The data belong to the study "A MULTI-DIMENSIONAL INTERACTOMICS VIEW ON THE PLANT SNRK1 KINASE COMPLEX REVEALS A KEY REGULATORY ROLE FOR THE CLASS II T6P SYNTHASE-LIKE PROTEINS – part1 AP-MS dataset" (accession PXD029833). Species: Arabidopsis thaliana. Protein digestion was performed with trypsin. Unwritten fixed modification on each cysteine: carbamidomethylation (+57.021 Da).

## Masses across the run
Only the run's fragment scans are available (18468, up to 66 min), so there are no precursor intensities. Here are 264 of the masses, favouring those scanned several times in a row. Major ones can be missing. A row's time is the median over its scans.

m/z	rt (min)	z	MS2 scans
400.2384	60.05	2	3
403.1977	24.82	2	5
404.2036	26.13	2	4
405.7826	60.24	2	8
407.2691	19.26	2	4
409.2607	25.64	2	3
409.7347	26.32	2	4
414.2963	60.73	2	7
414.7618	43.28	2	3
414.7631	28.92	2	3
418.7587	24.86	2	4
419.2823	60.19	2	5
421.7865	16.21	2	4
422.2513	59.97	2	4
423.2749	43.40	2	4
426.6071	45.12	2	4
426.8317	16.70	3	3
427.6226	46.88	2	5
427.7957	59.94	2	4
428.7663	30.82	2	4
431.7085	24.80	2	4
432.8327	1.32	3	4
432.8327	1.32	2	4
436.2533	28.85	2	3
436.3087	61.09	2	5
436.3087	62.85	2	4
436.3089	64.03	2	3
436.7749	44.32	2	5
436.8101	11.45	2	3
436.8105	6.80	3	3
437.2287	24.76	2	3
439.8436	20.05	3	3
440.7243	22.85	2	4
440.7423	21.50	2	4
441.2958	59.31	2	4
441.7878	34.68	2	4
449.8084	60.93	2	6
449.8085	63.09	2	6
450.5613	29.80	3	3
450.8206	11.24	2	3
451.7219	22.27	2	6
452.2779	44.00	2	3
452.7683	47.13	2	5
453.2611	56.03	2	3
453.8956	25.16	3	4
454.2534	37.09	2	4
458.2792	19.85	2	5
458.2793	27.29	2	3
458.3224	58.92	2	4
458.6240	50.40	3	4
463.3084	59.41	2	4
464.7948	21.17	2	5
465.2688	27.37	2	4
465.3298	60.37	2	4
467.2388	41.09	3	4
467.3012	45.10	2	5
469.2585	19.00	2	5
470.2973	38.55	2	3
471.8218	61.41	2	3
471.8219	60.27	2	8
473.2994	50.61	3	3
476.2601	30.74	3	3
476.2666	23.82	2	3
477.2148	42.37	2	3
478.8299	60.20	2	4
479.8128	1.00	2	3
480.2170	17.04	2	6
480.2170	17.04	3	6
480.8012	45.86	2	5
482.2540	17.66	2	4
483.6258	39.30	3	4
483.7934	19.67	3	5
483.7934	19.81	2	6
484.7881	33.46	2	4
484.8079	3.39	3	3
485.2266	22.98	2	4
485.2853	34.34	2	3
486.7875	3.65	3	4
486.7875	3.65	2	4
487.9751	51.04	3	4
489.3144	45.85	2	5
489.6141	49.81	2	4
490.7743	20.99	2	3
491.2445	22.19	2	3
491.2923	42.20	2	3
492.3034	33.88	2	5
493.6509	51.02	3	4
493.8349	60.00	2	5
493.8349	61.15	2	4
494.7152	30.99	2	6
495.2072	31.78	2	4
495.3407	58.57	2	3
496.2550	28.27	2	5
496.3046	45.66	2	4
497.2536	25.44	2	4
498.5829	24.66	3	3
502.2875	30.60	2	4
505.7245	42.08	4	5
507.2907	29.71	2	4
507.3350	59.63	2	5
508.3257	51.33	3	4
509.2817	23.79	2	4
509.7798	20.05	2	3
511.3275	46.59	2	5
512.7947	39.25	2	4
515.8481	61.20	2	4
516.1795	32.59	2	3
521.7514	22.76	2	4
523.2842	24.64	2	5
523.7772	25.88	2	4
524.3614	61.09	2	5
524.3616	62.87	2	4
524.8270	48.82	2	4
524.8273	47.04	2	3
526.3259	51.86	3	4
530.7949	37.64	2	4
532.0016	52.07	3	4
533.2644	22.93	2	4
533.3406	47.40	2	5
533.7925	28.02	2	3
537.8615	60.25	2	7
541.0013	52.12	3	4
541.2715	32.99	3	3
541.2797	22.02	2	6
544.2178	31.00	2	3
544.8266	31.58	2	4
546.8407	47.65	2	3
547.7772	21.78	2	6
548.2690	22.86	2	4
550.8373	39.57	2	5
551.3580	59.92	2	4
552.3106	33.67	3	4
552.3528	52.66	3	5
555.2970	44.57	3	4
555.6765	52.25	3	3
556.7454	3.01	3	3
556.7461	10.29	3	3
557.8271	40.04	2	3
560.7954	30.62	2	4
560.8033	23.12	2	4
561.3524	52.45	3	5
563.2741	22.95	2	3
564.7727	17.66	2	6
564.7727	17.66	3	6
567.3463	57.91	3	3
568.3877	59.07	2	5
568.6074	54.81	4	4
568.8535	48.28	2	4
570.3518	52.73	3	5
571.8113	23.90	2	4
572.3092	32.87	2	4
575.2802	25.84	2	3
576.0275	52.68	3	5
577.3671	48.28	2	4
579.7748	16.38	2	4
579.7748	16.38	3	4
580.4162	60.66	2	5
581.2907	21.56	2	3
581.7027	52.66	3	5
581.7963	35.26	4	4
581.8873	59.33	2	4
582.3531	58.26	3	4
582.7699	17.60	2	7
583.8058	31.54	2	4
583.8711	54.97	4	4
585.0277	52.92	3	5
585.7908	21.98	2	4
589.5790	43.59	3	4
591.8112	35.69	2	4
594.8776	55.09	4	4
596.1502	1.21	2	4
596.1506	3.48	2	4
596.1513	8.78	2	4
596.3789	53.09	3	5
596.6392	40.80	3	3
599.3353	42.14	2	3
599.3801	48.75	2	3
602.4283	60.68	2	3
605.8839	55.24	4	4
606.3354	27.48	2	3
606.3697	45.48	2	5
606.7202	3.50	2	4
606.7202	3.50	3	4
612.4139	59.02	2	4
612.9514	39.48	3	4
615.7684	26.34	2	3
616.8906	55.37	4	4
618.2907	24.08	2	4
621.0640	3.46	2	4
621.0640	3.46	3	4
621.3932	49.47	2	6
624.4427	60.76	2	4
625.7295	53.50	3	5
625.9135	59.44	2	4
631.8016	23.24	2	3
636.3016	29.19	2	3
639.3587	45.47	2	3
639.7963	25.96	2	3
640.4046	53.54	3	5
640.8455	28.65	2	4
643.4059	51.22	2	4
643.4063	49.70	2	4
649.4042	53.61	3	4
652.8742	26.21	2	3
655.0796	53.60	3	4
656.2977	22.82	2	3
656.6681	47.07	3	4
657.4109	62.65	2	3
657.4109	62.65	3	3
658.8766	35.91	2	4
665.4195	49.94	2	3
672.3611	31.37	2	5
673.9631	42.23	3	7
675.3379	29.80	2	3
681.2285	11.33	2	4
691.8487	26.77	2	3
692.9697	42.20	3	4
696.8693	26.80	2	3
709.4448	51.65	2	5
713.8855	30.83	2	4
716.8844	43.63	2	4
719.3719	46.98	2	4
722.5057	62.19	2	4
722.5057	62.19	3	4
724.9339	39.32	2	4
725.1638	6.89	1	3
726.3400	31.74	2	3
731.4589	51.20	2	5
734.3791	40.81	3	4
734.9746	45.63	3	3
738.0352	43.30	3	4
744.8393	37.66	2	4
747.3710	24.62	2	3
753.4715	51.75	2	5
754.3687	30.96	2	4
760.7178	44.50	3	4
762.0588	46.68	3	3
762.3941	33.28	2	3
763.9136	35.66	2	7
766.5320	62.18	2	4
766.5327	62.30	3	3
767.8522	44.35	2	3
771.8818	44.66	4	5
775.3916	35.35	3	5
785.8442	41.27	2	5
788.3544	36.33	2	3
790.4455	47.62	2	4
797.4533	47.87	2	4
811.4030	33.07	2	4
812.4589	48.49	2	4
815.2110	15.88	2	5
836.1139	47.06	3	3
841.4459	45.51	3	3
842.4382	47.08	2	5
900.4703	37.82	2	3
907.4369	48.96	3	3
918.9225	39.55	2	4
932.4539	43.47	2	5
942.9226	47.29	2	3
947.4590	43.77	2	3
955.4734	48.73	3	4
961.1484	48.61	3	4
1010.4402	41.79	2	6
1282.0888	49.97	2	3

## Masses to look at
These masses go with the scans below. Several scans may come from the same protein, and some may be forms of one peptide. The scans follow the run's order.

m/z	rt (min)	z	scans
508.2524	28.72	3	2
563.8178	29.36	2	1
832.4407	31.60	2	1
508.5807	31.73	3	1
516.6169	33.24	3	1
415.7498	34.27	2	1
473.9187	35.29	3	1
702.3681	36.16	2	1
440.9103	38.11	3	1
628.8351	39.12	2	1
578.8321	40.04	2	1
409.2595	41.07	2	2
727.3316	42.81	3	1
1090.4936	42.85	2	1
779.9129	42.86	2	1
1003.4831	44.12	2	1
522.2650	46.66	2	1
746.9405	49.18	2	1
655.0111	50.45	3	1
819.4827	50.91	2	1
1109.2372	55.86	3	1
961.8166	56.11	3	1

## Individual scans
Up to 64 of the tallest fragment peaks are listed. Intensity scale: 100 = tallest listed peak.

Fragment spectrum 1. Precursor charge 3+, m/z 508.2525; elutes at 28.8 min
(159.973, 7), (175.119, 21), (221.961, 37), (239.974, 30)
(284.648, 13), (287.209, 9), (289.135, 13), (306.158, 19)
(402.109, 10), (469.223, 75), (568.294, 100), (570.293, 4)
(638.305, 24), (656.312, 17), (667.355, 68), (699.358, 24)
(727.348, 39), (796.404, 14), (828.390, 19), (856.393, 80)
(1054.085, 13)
Interpreted peaks: 175.12 = y1+; 306.16 = y2+; 469.22 = y3+; 568.29 = y4+; 284.65 = y4++; 667.36 = y5+; 796.40 = y6+; 656.31 = b7+; 727.35 = b8+; 856.39 = b9+; 289.14 = y2-NH3+; 638.31 = b7-H2O+; 699.36 = a8+
Top candidate: NGRPSGSAEVVYMR [secure]
Source protein: THO complex subunit 4C (ALY3, Q94EH8)

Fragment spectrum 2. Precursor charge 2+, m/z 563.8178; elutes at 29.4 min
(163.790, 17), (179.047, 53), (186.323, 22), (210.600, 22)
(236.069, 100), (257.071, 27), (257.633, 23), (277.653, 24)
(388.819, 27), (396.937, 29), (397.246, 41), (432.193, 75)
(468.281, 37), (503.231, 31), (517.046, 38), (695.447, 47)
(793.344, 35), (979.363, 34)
Interpreted peaks: 179.05 = y1+; 236.07 = y2+; 432.19 = y4+; 503.23 = y5+; 695.45 = b7+; 397.25 = int. PTVV; 468.28 = int. PTVVA
Top candidate: VKPTVVAPVGC [probable]
Source protein: HMG-Y-related protein A (HMGA, Q43386)

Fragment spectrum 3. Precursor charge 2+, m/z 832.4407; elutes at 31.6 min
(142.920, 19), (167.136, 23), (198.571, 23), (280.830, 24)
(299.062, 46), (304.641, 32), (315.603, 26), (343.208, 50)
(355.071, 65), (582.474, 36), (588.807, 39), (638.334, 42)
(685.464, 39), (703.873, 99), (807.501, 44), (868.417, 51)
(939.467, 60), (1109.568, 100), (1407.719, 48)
Interpreted peaks: 343.21 = y3+; 638.33 = y6+; 868.42 = y8+; 939.47 = y9+; 1109.57 = y11+; 703.87 = y14++
Top candidate: KESPLGLATESAHPAR [probable]
Source protein: H/ACA ribonucleoprotein complex subunit 3-like protein (At2g20490, Q93XX8)

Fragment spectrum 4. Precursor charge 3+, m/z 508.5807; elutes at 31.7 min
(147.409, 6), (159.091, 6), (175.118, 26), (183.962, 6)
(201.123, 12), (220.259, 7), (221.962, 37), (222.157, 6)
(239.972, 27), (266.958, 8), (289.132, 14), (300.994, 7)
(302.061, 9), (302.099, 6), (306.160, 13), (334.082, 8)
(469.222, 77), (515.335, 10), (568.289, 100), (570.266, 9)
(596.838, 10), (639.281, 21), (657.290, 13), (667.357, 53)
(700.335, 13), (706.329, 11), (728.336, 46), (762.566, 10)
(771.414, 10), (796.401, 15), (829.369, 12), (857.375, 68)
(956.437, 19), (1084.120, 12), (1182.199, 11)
Relative to scan 1, the neutral mass is about 0.98 Da heavier. The peaks in common include that scan's y1+, y2+, y3+, y4+, y5+ and y6+. Moved by the same mass: that scan's b7+ to 657.29, b8+ to 728.34, b9+ to 857.38.
Interpreted peaks: 175.12 = y1+; 306.16 = y2+; 469.22 = y3+; 568.29 = y4+; 667.36 = y5+; 796.40 = y6+; 570.27 = b6+; 657.29 = b7+; 728.34 = b8+; 857.38 = b9+; 956.44 = b10+; 289.13 = y2-NH3+; 639.28 = b7-H2O+; 700.34 = a8+
Top candidate: N[Deamidated]GRPSGSAEVVYMR [probable]
Source protein: THO complex subunit 4C (ALY3, Q94EH8)

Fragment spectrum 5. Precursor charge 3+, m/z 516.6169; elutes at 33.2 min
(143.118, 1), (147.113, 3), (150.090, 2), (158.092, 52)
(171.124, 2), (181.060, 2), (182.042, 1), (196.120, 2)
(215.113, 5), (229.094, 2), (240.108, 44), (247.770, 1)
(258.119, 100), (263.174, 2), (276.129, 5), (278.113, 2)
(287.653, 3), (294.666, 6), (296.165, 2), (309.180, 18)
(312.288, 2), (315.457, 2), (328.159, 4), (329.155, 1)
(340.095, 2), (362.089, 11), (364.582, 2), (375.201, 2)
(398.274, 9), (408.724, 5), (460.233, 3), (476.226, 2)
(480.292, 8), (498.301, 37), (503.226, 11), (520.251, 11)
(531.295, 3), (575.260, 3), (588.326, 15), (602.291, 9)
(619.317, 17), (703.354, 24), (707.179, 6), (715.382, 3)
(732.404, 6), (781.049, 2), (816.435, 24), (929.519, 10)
Interpreted peaks: 147.11 = y1+; 375.20 = y3+; 531.30 = y4+; 588.33 = y5+; 294.67 = y5++; 703.35 = y6+; 816.44 = y7+; 408.72 = y7++; 929.52 = y8+; 520.25 = b4+; 619.32 = b5+; 732.40 = b6+; 503.23 = b4-NH3+; 602.29 = b5-NH3+; 715.38 = b6-NH3+; 328.16 = int. NNV; 329.16 = int. DGR
Top candidate: KYNNVLLDGRPMK [secure]
Source protein: THO complex subunit 4C (ALY3, Q94EH8)

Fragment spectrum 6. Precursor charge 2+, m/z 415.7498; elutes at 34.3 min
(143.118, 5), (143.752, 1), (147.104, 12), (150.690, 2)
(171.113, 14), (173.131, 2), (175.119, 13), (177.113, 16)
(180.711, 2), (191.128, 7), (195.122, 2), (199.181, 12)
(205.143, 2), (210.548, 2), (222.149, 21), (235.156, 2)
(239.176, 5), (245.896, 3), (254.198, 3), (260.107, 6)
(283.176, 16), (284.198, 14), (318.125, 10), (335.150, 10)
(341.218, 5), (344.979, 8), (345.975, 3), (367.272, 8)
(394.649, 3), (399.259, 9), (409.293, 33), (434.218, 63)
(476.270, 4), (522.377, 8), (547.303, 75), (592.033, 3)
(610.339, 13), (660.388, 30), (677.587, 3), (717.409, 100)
Interpreted peaks: 175.12 = y1+; 335.15 = y2+; 434.22 = y3+; 547.30 = y4+; 660.39 = y5+; 717.41 = y6+; 171.11 = b2+; 284.20 = b3+; 318.13 = y2-NH3+; 143.12 = a2+; 260.11 = int. VC
Top candidate: LGLIVCR [secure]
Source protein: Sm-like protein LSM7 (LSM7, Q9SI54)

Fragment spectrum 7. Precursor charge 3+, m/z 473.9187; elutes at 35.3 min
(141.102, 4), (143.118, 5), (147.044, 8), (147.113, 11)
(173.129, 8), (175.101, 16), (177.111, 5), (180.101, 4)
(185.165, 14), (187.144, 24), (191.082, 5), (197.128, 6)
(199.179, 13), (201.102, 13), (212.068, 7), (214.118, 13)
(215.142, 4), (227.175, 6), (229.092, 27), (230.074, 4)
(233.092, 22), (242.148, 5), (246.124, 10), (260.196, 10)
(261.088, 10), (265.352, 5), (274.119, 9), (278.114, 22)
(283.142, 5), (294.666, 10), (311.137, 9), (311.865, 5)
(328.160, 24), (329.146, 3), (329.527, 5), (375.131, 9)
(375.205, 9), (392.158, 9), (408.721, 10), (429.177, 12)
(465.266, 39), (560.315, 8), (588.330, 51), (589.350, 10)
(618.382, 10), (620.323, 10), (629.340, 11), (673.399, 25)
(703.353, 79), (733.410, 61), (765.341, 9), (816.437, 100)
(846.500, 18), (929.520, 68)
Compared with scan 5, this peptide measures about 128.09 Da lighter. Shared peaks include scan 5's y1+, y3+, y5+, y5++, y6+, y7+, y7++ and y8+. Shifted by that mass: scan 5's b4+ to 392.16 (b3+ here).
Interpreted peaks: 147.11 = y1+; 375.21 = y3+; 588.33 = y5+; 294.67 = y5++; 703.35 = y6+; 816.44 = y7+; 408.72 = y7++; 929.52 = y8+; 465.27 = y8++; 278.11 = b2+; 392.16 = b3+; 620.32 = y11-NH3++; 261.09 = b2-NH3+; 375.13 = b3-NH3+; 199.18 = int. LL-CO; 214.12 = int. NV; 227.18 = int. LL; 229.09 = int. NN; 328.16 = int. NNV
Top candidate: YNNVLLDGRPMK [secure]
Source protein: THO complex subunit 4C (ALY3, Q94EH8)

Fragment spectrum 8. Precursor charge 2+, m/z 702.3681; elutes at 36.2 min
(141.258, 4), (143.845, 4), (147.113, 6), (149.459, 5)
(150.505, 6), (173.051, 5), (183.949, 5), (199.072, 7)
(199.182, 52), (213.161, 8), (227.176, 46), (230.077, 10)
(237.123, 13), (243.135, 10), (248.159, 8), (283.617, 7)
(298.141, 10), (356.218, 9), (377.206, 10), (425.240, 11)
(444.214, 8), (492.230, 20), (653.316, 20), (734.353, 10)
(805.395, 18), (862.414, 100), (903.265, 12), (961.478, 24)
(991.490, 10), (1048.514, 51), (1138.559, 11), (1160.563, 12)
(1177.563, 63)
Interpreted peaks: 147.11 = y1+; 248.16 = y2+; 377.21 = y3+; 492.23 = y4+; 734.35 = y6+; 805.40 = y7+; 862.41 = y8+; 961.48 = y9+; 1048.51 = y10+; 1177.56 = y11+; 227.18 = b2+; 356.22 = b3+; 425.24 = b4-H2O+; 1138.56 = b11-H2O+; 199.18 = a2+; 243.14 = int. LE
Top candidate: ILESVGAEIDETK [secure]
Source protein: Large ribosomal subunit protein P2x (RPP2C, Q9LH85)

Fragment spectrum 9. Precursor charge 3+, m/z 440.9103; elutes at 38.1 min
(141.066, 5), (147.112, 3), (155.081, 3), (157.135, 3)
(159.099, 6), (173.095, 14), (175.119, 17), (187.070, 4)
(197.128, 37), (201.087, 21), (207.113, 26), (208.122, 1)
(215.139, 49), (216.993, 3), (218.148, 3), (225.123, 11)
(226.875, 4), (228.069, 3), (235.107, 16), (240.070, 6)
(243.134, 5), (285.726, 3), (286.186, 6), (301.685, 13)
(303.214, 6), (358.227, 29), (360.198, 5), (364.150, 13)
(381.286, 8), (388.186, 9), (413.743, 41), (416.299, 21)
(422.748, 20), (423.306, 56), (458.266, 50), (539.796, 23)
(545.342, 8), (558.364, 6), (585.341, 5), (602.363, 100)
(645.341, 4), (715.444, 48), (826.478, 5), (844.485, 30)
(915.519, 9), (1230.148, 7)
Interpreted peaks: 175.12 = y1+; 303.21 = y2+; 416.30 = y3+; 545.34 = y4+; 602.36 = y5+; 301.69 = y5++; 715.44 = y6+; 358.23 = y6++; 844.49 = y7+; 422.75 = y7++; 915.52 = y8+; 458.27 = y8++; 539.80 = y9++; 243.13 = b2+; 286.19 = y2-NH3+; 585.34 = y5-NH3+; 826.48 = y7-H2O+; 413.74 = y7-H2O++; 225.12 = b2-H2O+; 388.19 = b3-H2O+; 215.14 = a2+; 187.07 = int. GE; 201.09 = int. AE; 207.11 = int. YA-CO; 235.11 = int. YA; 364.15 = int. YAE
Top candidate: ELYAEIGELKR [secure]
Source protein: THO complex subunit 4C (ALY3, Q94EH8)

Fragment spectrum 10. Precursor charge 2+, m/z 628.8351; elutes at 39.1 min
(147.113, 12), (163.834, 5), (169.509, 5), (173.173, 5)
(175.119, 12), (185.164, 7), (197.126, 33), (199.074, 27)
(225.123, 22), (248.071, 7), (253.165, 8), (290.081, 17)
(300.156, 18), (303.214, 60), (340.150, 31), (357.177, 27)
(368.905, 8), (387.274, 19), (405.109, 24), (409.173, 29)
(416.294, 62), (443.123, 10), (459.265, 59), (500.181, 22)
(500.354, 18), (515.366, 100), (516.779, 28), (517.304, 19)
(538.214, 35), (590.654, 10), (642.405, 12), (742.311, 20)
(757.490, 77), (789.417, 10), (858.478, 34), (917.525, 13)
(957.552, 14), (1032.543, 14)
Interpreted peaks: 147.11 = y1+; 303.21 = y2+; 416.29 = y3+; 515.37 = y4+; 757.49 = y6+; 917.53 = y7+; 459.27 = y7++; 1032.54 = y8+; 516.78 = y8++; 225.12 = b2+; 340.15 = b3+; 500.18 = b4+; 742.31 = b6+; 197.13 = a2+; 290.08 = int. CE; 405.11 = int. DCE
Top candidate: [Gln->pyro-Glu]-QLDCELVIRK [favoured]; alternatively [Gln->pyro-Glu]-QLDCEIVIRK [outside chance]
I/L variants: identical fragment masses.
Source protein: Biotin carboxyl carrier protein of acetyl-CoA carboxylase 1, chloroplastic (BCCP1, Q42533) (or a close relative)

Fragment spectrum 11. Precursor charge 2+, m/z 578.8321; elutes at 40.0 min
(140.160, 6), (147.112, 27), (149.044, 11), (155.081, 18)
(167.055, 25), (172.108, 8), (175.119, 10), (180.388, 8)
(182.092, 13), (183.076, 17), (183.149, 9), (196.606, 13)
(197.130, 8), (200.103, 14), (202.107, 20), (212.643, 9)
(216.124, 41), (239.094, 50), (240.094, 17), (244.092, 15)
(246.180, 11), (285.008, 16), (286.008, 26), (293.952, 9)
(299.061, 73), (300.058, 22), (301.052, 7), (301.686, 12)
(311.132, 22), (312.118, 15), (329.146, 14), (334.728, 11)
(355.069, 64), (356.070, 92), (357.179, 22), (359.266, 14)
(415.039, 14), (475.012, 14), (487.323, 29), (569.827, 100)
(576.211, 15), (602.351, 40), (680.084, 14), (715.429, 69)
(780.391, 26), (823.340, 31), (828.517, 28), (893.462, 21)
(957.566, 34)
Interpreted peaks: 147.11 = y1+; 246.18 = y2+; 359.27 = y3+; 487.32 = y4+; 602.35 = y5+; 715.43 = y6+; 828.52 = y7+; 957.57 = y8+; 200.10 = b2+; 329.15 = b3+; 182.09 = b2-H2O+; 183.08 = b2-NH3+; 311.13 = b3-H2O+; 312.12 = b3-NH3+; 780.39 = b7-H2O+; 893.46 = b8-H2O+; 172.11 = a2+; 569.83 = parent-H2O++; 244.09 = int. DQ; 357.18 = int. IDQ
Top candidate: QAEIIDQLVK [secure]
Source protein: COP9 signalosome complex subunit 7 (CSN7, Q94JU3)

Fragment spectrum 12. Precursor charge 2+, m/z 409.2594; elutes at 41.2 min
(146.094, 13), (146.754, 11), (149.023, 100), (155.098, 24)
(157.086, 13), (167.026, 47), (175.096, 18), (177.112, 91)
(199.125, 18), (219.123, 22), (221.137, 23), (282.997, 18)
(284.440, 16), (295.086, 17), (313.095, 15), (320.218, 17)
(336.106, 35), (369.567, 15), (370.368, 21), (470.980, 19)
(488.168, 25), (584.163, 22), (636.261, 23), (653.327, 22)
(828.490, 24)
Interpreted peaks: none
Top candidate: no reliable match

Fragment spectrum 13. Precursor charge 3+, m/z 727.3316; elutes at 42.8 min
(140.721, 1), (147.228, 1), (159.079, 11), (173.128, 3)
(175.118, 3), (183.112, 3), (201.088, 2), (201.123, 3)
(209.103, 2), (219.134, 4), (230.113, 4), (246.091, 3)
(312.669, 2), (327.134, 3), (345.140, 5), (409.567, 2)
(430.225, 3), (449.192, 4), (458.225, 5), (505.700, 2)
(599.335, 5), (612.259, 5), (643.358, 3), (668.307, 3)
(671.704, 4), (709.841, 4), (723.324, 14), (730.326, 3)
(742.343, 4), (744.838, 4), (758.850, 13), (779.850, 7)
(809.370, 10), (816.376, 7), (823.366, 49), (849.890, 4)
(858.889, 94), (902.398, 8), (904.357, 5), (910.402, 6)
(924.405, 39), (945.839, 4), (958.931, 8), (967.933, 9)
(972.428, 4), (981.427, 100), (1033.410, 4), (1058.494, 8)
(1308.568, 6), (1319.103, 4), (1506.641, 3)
Interpreted peaks: 219.13 = y2+; 159.08 = b2+; 230.11 = b3+; 345.14 = b4+; 458.23 = b5+; 816.38 = b8+; 1058.49 = b10+; 723.32 = b13++; 758.85 = b14++; 823.37 = b15++; 858.89 = b16++; 924.41 = b17++; 981.43 = b18++; 201.12 = y2-H2O+; 327.13 = b4-H2O+; 849.89 = b16-H2O++; 972.43 = b18-H2O++; 201.09 = int. AE; 209.10 = int. HA; 246.09 = int. MN
Top candidate: SAADLDKDLESYHAEAMNIS [secure]
Source protein: THO complex subunit 4C (ALY3, Q94EH8)

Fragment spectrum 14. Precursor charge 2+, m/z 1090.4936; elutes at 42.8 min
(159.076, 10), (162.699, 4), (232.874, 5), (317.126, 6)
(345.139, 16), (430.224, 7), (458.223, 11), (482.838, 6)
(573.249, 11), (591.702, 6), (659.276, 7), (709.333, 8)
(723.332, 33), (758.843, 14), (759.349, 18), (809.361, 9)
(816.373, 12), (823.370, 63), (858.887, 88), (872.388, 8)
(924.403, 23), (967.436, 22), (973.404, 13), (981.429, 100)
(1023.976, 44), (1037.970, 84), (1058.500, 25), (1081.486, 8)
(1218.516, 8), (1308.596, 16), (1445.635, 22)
The same neutral mass as scan 13, in a different charge state and at about the same time. Shared peaks include that scan's b8+, b10+, b13++, b14++, b15++, b16++, b17++ and b18++.
Interpreted peaks: 872.39 = y8+; 159.08 = b2+; 345.14 = b4+; 458.22 = b5+; 573.25 = b6+; 816.37 = b8+; 1058.50 = b10+; 1308.60 = b12+; 1445.64 = b13+; 723.33 = b13++; 758.84 = b14++; 823.37 = b15++; 858.89 = b16++; 924.40 = b17++; 981.43 = b18++; 1037.97 = b19++; 967.44 = y17-NH3++; 1081.49 = parent-H2O++; 317.13 = int. AMN; 759.35 = b14++ iso1
Top candidate: SAADLDKDLESYHAEAMNIS [secure]
Source protein: THO complex subunit 4C (ALY3, Q94EH8)

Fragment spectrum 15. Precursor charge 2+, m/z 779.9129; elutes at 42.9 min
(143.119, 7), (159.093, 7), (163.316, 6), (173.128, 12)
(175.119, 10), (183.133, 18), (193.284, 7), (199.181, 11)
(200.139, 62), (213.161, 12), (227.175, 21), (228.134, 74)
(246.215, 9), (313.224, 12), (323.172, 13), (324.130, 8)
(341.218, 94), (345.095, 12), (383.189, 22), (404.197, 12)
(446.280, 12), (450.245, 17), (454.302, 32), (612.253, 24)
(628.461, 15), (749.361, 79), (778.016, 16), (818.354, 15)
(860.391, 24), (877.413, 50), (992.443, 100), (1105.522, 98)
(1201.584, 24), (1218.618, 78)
Interpreted peaks: 175.12 = y1+; 450.25 = y3+; 749.36 = y6+; 877.41 = y7+; 992.44 = y8+; 1105.52 = y9+; 1218.62 = y10+; 228.13 = b2+; 341.22 = b3+; 454.30 = b4+; 860.39 = y7-NH3+; 1201.58 = y10-NH3+; 200.14 = a2+; 313.22 = a3+; 199.18 = int. IL-CO; 227.18 = int. IL
Top candidate: NILLIDQPSDFQR [secure]
Source protein: hypothetical protein (AT9943_LOCUS8482, A0A7G2EDQ6)

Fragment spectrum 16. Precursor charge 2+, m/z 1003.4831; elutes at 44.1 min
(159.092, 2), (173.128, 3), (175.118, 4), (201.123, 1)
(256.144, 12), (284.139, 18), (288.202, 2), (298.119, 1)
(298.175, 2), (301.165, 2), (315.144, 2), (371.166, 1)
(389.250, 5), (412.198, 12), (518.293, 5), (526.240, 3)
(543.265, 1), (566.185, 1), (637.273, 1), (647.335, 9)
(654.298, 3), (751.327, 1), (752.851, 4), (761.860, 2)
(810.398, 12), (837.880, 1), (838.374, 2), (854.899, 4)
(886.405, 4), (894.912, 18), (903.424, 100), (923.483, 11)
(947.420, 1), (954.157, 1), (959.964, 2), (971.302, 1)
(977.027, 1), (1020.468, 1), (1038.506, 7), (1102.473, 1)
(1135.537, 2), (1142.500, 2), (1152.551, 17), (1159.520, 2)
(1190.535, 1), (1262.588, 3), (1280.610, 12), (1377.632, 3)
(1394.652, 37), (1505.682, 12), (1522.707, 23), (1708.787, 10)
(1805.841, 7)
Interpreted peaks: 175.12 = y1+; 288.20 = y2+; 389.25 = y3+; 518.29 = y4+; 647.34 = y5+; 810.40 = y6+; 923.48 = y7+; 1038.51 = y8+; 1152.55 = y9+; 1280.61 = y10+; 1394.65 = y11+; 1522.71 = y12+; 761.86 = y12++; 1708.79 = y13+; 854.90 = y13++; 1805.84 = y14+; 903.42 = y14++; 959.96 = y15++; 201.12 = b2+; 298.18 = b3+; 1262.59 = y10-H2O+; 1377.63 = y11-NH3+; 1505.68 = y12-NH3+; 752.85 = y12-H2O++; 894.91 = y14-NH3++; 173.13 = a2+; 256.14 = int. PW-CO; 284.14 = int. PW; 315.14 = int. WQ; 371.17 = int. QNQ; 412.20 = int. PWQ; 526.24 = int. PWQN; 654.30 = int. PWQNQ; 159.09 = immonium W
Top candidate: SLPWQNQNDLYEETLR [secure]
Source protein: THO complex subunit 4C (ALY3, Q94EH8)

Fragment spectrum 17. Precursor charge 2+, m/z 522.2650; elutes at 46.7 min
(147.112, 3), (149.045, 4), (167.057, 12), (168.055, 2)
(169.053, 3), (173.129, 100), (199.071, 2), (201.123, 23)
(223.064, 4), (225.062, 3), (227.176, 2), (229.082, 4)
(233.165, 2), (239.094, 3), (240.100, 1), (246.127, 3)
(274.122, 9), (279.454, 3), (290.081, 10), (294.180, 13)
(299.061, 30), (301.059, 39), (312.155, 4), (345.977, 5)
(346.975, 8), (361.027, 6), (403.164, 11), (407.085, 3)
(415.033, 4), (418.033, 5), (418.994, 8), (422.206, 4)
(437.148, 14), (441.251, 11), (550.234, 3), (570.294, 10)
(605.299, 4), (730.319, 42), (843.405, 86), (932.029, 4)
Interpreted peaks: 147.11 = y1+; 294.18 = y2+; 441.25 = y3+; 570.29 = y4+; 730.32 = y5+; 843.41 = y6+; 422.21 = y6++; 201.12 = b2+; 173.13 = a2+; 227.18 = int. IL; 246.13 = int. LC-CO; 274.12 = int. LC; 290.08 = int. CE; 403.16 = int. LCE; 437.15 = int. CEF; 550.23 = int. LCEF
Top candidate: SILCEFFK [secure]
Source protein: Zinc finger CCCH domain-containing protein 21 (At2g20280, Q9SK74)

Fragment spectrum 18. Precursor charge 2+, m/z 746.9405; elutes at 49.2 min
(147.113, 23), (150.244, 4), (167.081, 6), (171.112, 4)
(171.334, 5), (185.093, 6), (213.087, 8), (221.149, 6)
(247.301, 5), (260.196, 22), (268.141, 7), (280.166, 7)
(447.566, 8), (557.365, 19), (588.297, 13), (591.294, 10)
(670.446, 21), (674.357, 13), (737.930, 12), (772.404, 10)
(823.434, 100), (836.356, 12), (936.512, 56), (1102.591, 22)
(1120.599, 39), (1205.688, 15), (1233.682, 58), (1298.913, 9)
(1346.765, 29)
Interpreted peaks: 147.11 = y1+; 260.20 = y2+; 557.37 = y5+; 670.45 = y6+; 268.14 = b2+; 823.43 = b7+; 936.51 = b8+; 1120.60 = b10+; 1233.68 = b11+; 1346.77 = b12+; 1102.59 = b10-H2O+; 1205.69 = a11+; 737.93 = parent-H2O++; 167.08 = int. PS-H2O; 185.09 = int. PS
Top candidate: [Gln->pyro-Glu]-QRVELVDLPSLIK [secure]
Source protein: DM2 domain-containing protein (AXX17_At4g30960, A0A178UX52)

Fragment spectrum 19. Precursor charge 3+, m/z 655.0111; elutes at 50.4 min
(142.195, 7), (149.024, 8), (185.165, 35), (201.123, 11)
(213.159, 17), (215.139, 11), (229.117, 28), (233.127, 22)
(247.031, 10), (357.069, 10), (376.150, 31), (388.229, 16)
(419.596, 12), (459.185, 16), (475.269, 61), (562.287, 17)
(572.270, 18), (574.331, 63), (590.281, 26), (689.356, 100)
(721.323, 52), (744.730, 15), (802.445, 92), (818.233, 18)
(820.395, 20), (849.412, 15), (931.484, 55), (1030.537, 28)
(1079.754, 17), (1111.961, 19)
Interpreted peaks: 388.23 = y3+; 475.27 = y4+; 574.33 = y5+; 931.48 = y8+; 1030.54 = y9+; 213.16 = b2+; 689.36 = b6+; 802.45 = b7+; 185.17 = a2+; 201.12 = int. VE-CO; 215.14 = int. TL; 229.12 = int. VE; 376.15 = int. PYD; 590.28 = int. PYDTL; 721.32 = int. PYDTLM
Top candidate: VLPYDTLMVELDVSNVR [secure]
Source protein: COP9 signalosome complex subunit 7 (CSN7, Q94JU3)

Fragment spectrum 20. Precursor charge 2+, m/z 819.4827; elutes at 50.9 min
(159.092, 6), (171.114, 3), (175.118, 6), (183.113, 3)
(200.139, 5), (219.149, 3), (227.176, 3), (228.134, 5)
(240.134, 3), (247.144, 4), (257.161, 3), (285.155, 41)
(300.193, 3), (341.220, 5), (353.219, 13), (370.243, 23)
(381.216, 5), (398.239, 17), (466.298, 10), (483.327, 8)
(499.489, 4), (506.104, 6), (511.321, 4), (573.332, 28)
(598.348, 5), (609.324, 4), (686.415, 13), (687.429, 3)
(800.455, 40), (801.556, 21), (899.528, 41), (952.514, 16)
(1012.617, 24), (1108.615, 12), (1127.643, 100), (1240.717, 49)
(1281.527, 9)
Interpreted peaks: 175.12 = y1+; 573.33 = y5+; 686.42 = y6+; 800.46 = y7+; 899.53 = y8+; 1012.62 = y9+; 1127.64 = y10+; 1240.72 = y11+; 171.11 = b2+; 285.16 = b3+; 398.24 = b4+; 511.32 = b5+; 381.22 = b4-NH3+; 609.32 = b6-NH3+; 257.16 = a3+; 370.24 = a4+; 483.33 = a5+; 200.14 = int. NL-CO; 227.18 = int. LI; 228.13 = int. NL; 341.22 = int. NLI
Top candidate: LGNLIDLVNLPSTLR [secure]
Source protein: DM2 domain-containing protein (AXX17_At4g30960, A0A178UX52)

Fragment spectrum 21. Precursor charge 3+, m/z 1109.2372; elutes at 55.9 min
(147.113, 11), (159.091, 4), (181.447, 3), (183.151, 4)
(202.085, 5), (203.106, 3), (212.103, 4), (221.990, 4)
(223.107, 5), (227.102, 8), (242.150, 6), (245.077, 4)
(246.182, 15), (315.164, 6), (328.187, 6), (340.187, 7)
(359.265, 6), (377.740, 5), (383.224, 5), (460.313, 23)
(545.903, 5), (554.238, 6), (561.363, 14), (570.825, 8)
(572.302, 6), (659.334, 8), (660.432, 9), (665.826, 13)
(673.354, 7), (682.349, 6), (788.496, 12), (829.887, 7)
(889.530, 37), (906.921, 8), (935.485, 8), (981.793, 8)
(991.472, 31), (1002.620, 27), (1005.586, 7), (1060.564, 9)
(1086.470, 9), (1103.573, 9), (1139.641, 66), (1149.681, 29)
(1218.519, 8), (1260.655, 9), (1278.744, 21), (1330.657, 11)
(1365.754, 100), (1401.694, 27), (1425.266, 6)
Interpreted peaks: 147.11 = y1+; 246.18 = y2+; 359.27 = y3+; 460.31 = y4+; 561.36 = y5+; 660.43 = y6+; 788.50 = y7+; 889.53 = y8+; 1002.62 = y9+; 1149.68 = y10+; 1278.74 = y11+; 1365.75 = y12+; 202.09 = b2+; 315.16 = b3+; 572.30 = b5+; 659.33 = b6+; 991.47 = b10+; 1330.66 = b13+; 665.83 = b13++; 1401.69 = b14+; 1103.57 = parent-NH3+++; 227.10 = int. PE; 340.19 = int. PEL
Top candidate: NSLKESSASSPELATEESISEFLTQVTTLVK [secure]
Source protein: Biotin carboxyl carrier protein of acetyl-CoA carboxylase 1, chloroplastic (BCCP1, Q42533)

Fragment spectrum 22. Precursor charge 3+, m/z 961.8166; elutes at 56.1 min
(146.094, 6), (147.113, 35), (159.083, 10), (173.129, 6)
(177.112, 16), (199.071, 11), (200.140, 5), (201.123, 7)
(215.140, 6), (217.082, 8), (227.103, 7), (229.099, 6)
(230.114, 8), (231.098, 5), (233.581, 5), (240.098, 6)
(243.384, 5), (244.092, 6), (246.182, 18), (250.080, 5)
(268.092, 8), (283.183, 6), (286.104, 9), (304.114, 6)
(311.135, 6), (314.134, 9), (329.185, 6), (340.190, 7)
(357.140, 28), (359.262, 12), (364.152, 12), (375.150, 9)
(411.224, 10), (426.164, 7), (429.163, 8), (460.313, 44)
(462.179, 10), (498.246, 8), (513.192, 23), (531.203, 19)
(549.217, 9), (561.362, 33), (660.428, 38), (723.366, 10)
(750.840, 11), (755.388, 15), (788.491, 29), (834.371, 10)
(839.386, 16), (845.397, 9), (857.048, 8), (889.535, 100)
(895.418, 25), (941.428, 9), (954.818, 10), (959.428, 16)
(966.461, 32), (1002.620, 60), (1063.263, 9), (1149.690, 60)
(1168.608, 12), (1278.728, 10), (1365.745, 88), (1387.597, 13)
Relative to scan 21, the neutral mass is about 442.26 Da lighter. Shared peaks include that scan's y5+, y6+, y7+, y8+, y9+, y10+, y11+ and y12+. Shifted by that mass: that scan's b10+ to 549.22 (b6+ here), b14+ to 959.43 (b10+ here).
Interpreted peaks: 147.11 = y1+; 246.18 = y2+; 359.26 = y3+; 460.31 = y4+; 561.36 = y5+; 660.43 = y6+; 788.49 = y7+; 889.54 = y8+; 1002.62 = y9+; 1149.69 = y10+; 1278.73 = y11+; 1365.75 = y12+; 217.08 = b2+; 304.11 = b3+; 375.15 = b4+; 462.18 = b5+; 549.22 = b6+; 959.43 = b10+; 199.07 = b2-H2O+; 286.10 = b3-H2O+; 357.14 = b4-H2O+; 531.20 = b6-H2O+; 941.43 = b10-H2O+; 1387.60 = b14-H2O+; 173.13 = int. SI-CO; 201.12 = int. SI; 215.14 = int. LT; 227.10 = int. PE; 230.11 = int. TQ; 231.10 = int. TE; 314.13 = int. SPE; 364.15 = int. SEF; 411.22 = int. PELA
Top candidate: ESSASSPELATEESISEFLTQVTTLVK [secure]
Source protein: Biotin carboxyl carrier protein of acetyl-CoA carboxylase 1, chloroplastic (BCCP1, Q42533)

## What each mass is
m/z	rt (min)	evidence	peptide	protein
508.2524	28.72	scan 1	NGRPSGSAEVVYMR	ALY3
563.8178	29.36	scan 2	VKPTVVAPVGC	HMGA
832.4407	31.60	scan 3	KESPLGLATESAHPAR	At2g20490
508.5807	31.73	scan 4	N[Deamidated]GRPSGSAEVVYMR	ALY3
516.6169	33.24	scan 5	KYNNVLLDGRPMK	ALY3
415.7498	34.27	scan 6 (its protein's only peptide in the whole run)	LGLIVCR	LSM7 (rests on one peptide)
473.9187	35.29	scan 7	YNNVLLDGRPMK	ALY3
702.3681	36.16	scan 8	ILESVGAEIDETK	RPP2C
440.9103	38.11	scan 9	ELYAEIGELKR	ALY3
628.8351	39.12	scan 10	[Gln->pyro-Glu]-QLDCELVIRK (I or L uncertain)	BCCP1 (or a close relative)
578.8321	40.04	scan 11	QAEIIDQLVK	CSN7
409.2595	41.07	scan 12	unknown	-
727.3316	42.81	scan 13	SAADLDKDLESYHAEAMNIS	ALY3
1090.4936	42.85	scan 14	SAADLDKDLESYHAEAMNIS	ALY3
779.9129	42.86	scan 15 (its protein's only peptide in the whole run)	NILLIDQPSDFQR	hypothetical protein (A0A7G2EDQ6) (rests on one peptide)
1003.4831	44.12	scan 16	SLPWQNQNDLYEETLR	ALY3
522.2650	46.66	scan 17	SILCEFFK	At2g20280
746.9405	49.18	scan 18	[Gln->pyro-Glu]-QRVELVDLPSLIK	DM2 domain-containing protein (A0A178UX52)
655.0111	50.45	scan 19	VLPYDTLMVELDVSNVR	CSN7
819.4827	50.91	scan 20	LGNLIDLVNLPSTLR	DM2 domain-containing protein (A0A178UX52)
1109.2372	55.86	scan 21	NSLKESSASSPELATEESISEFLTQVTTLVK	BCCP1
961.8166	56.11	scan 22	ESSASSPELATEESISEFLTQVTTLVK	BCCP1

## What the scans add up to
- Scans 1, 4, 5, 7, 9, 13, 14 and 16: 6 peptides of THO complex subunit 4C (ALY3, Q94EH8). These scans cover residues 81-96, 125-135, 143-156, 166-178 and 276-295 of its 295 residues.
- Scans 10, 21 and 22: 3 peptides of Biotin carboxyl carrier protein of acetyl-CoA carboxylase 1, chloroplastic (BCCP1, Q42533). These scans cover residues 90-120 and 134-143 of its 280 residues. 1 of the peptides could also come from a close relative.
- Scans 11 and 19: 2 peptides of COP9 signalosome complex subunit 7 (CSN7, Q94JU3). These scans cover residues 7-16 and 109-125 of its 260 residues.
- Scans 18 and 20: 2 peptides of DM2 domain-containing protein (AXX17_At4g30960, A0A178UX52). These scans cover residues 17-31 and 80-92 of its 106 residues.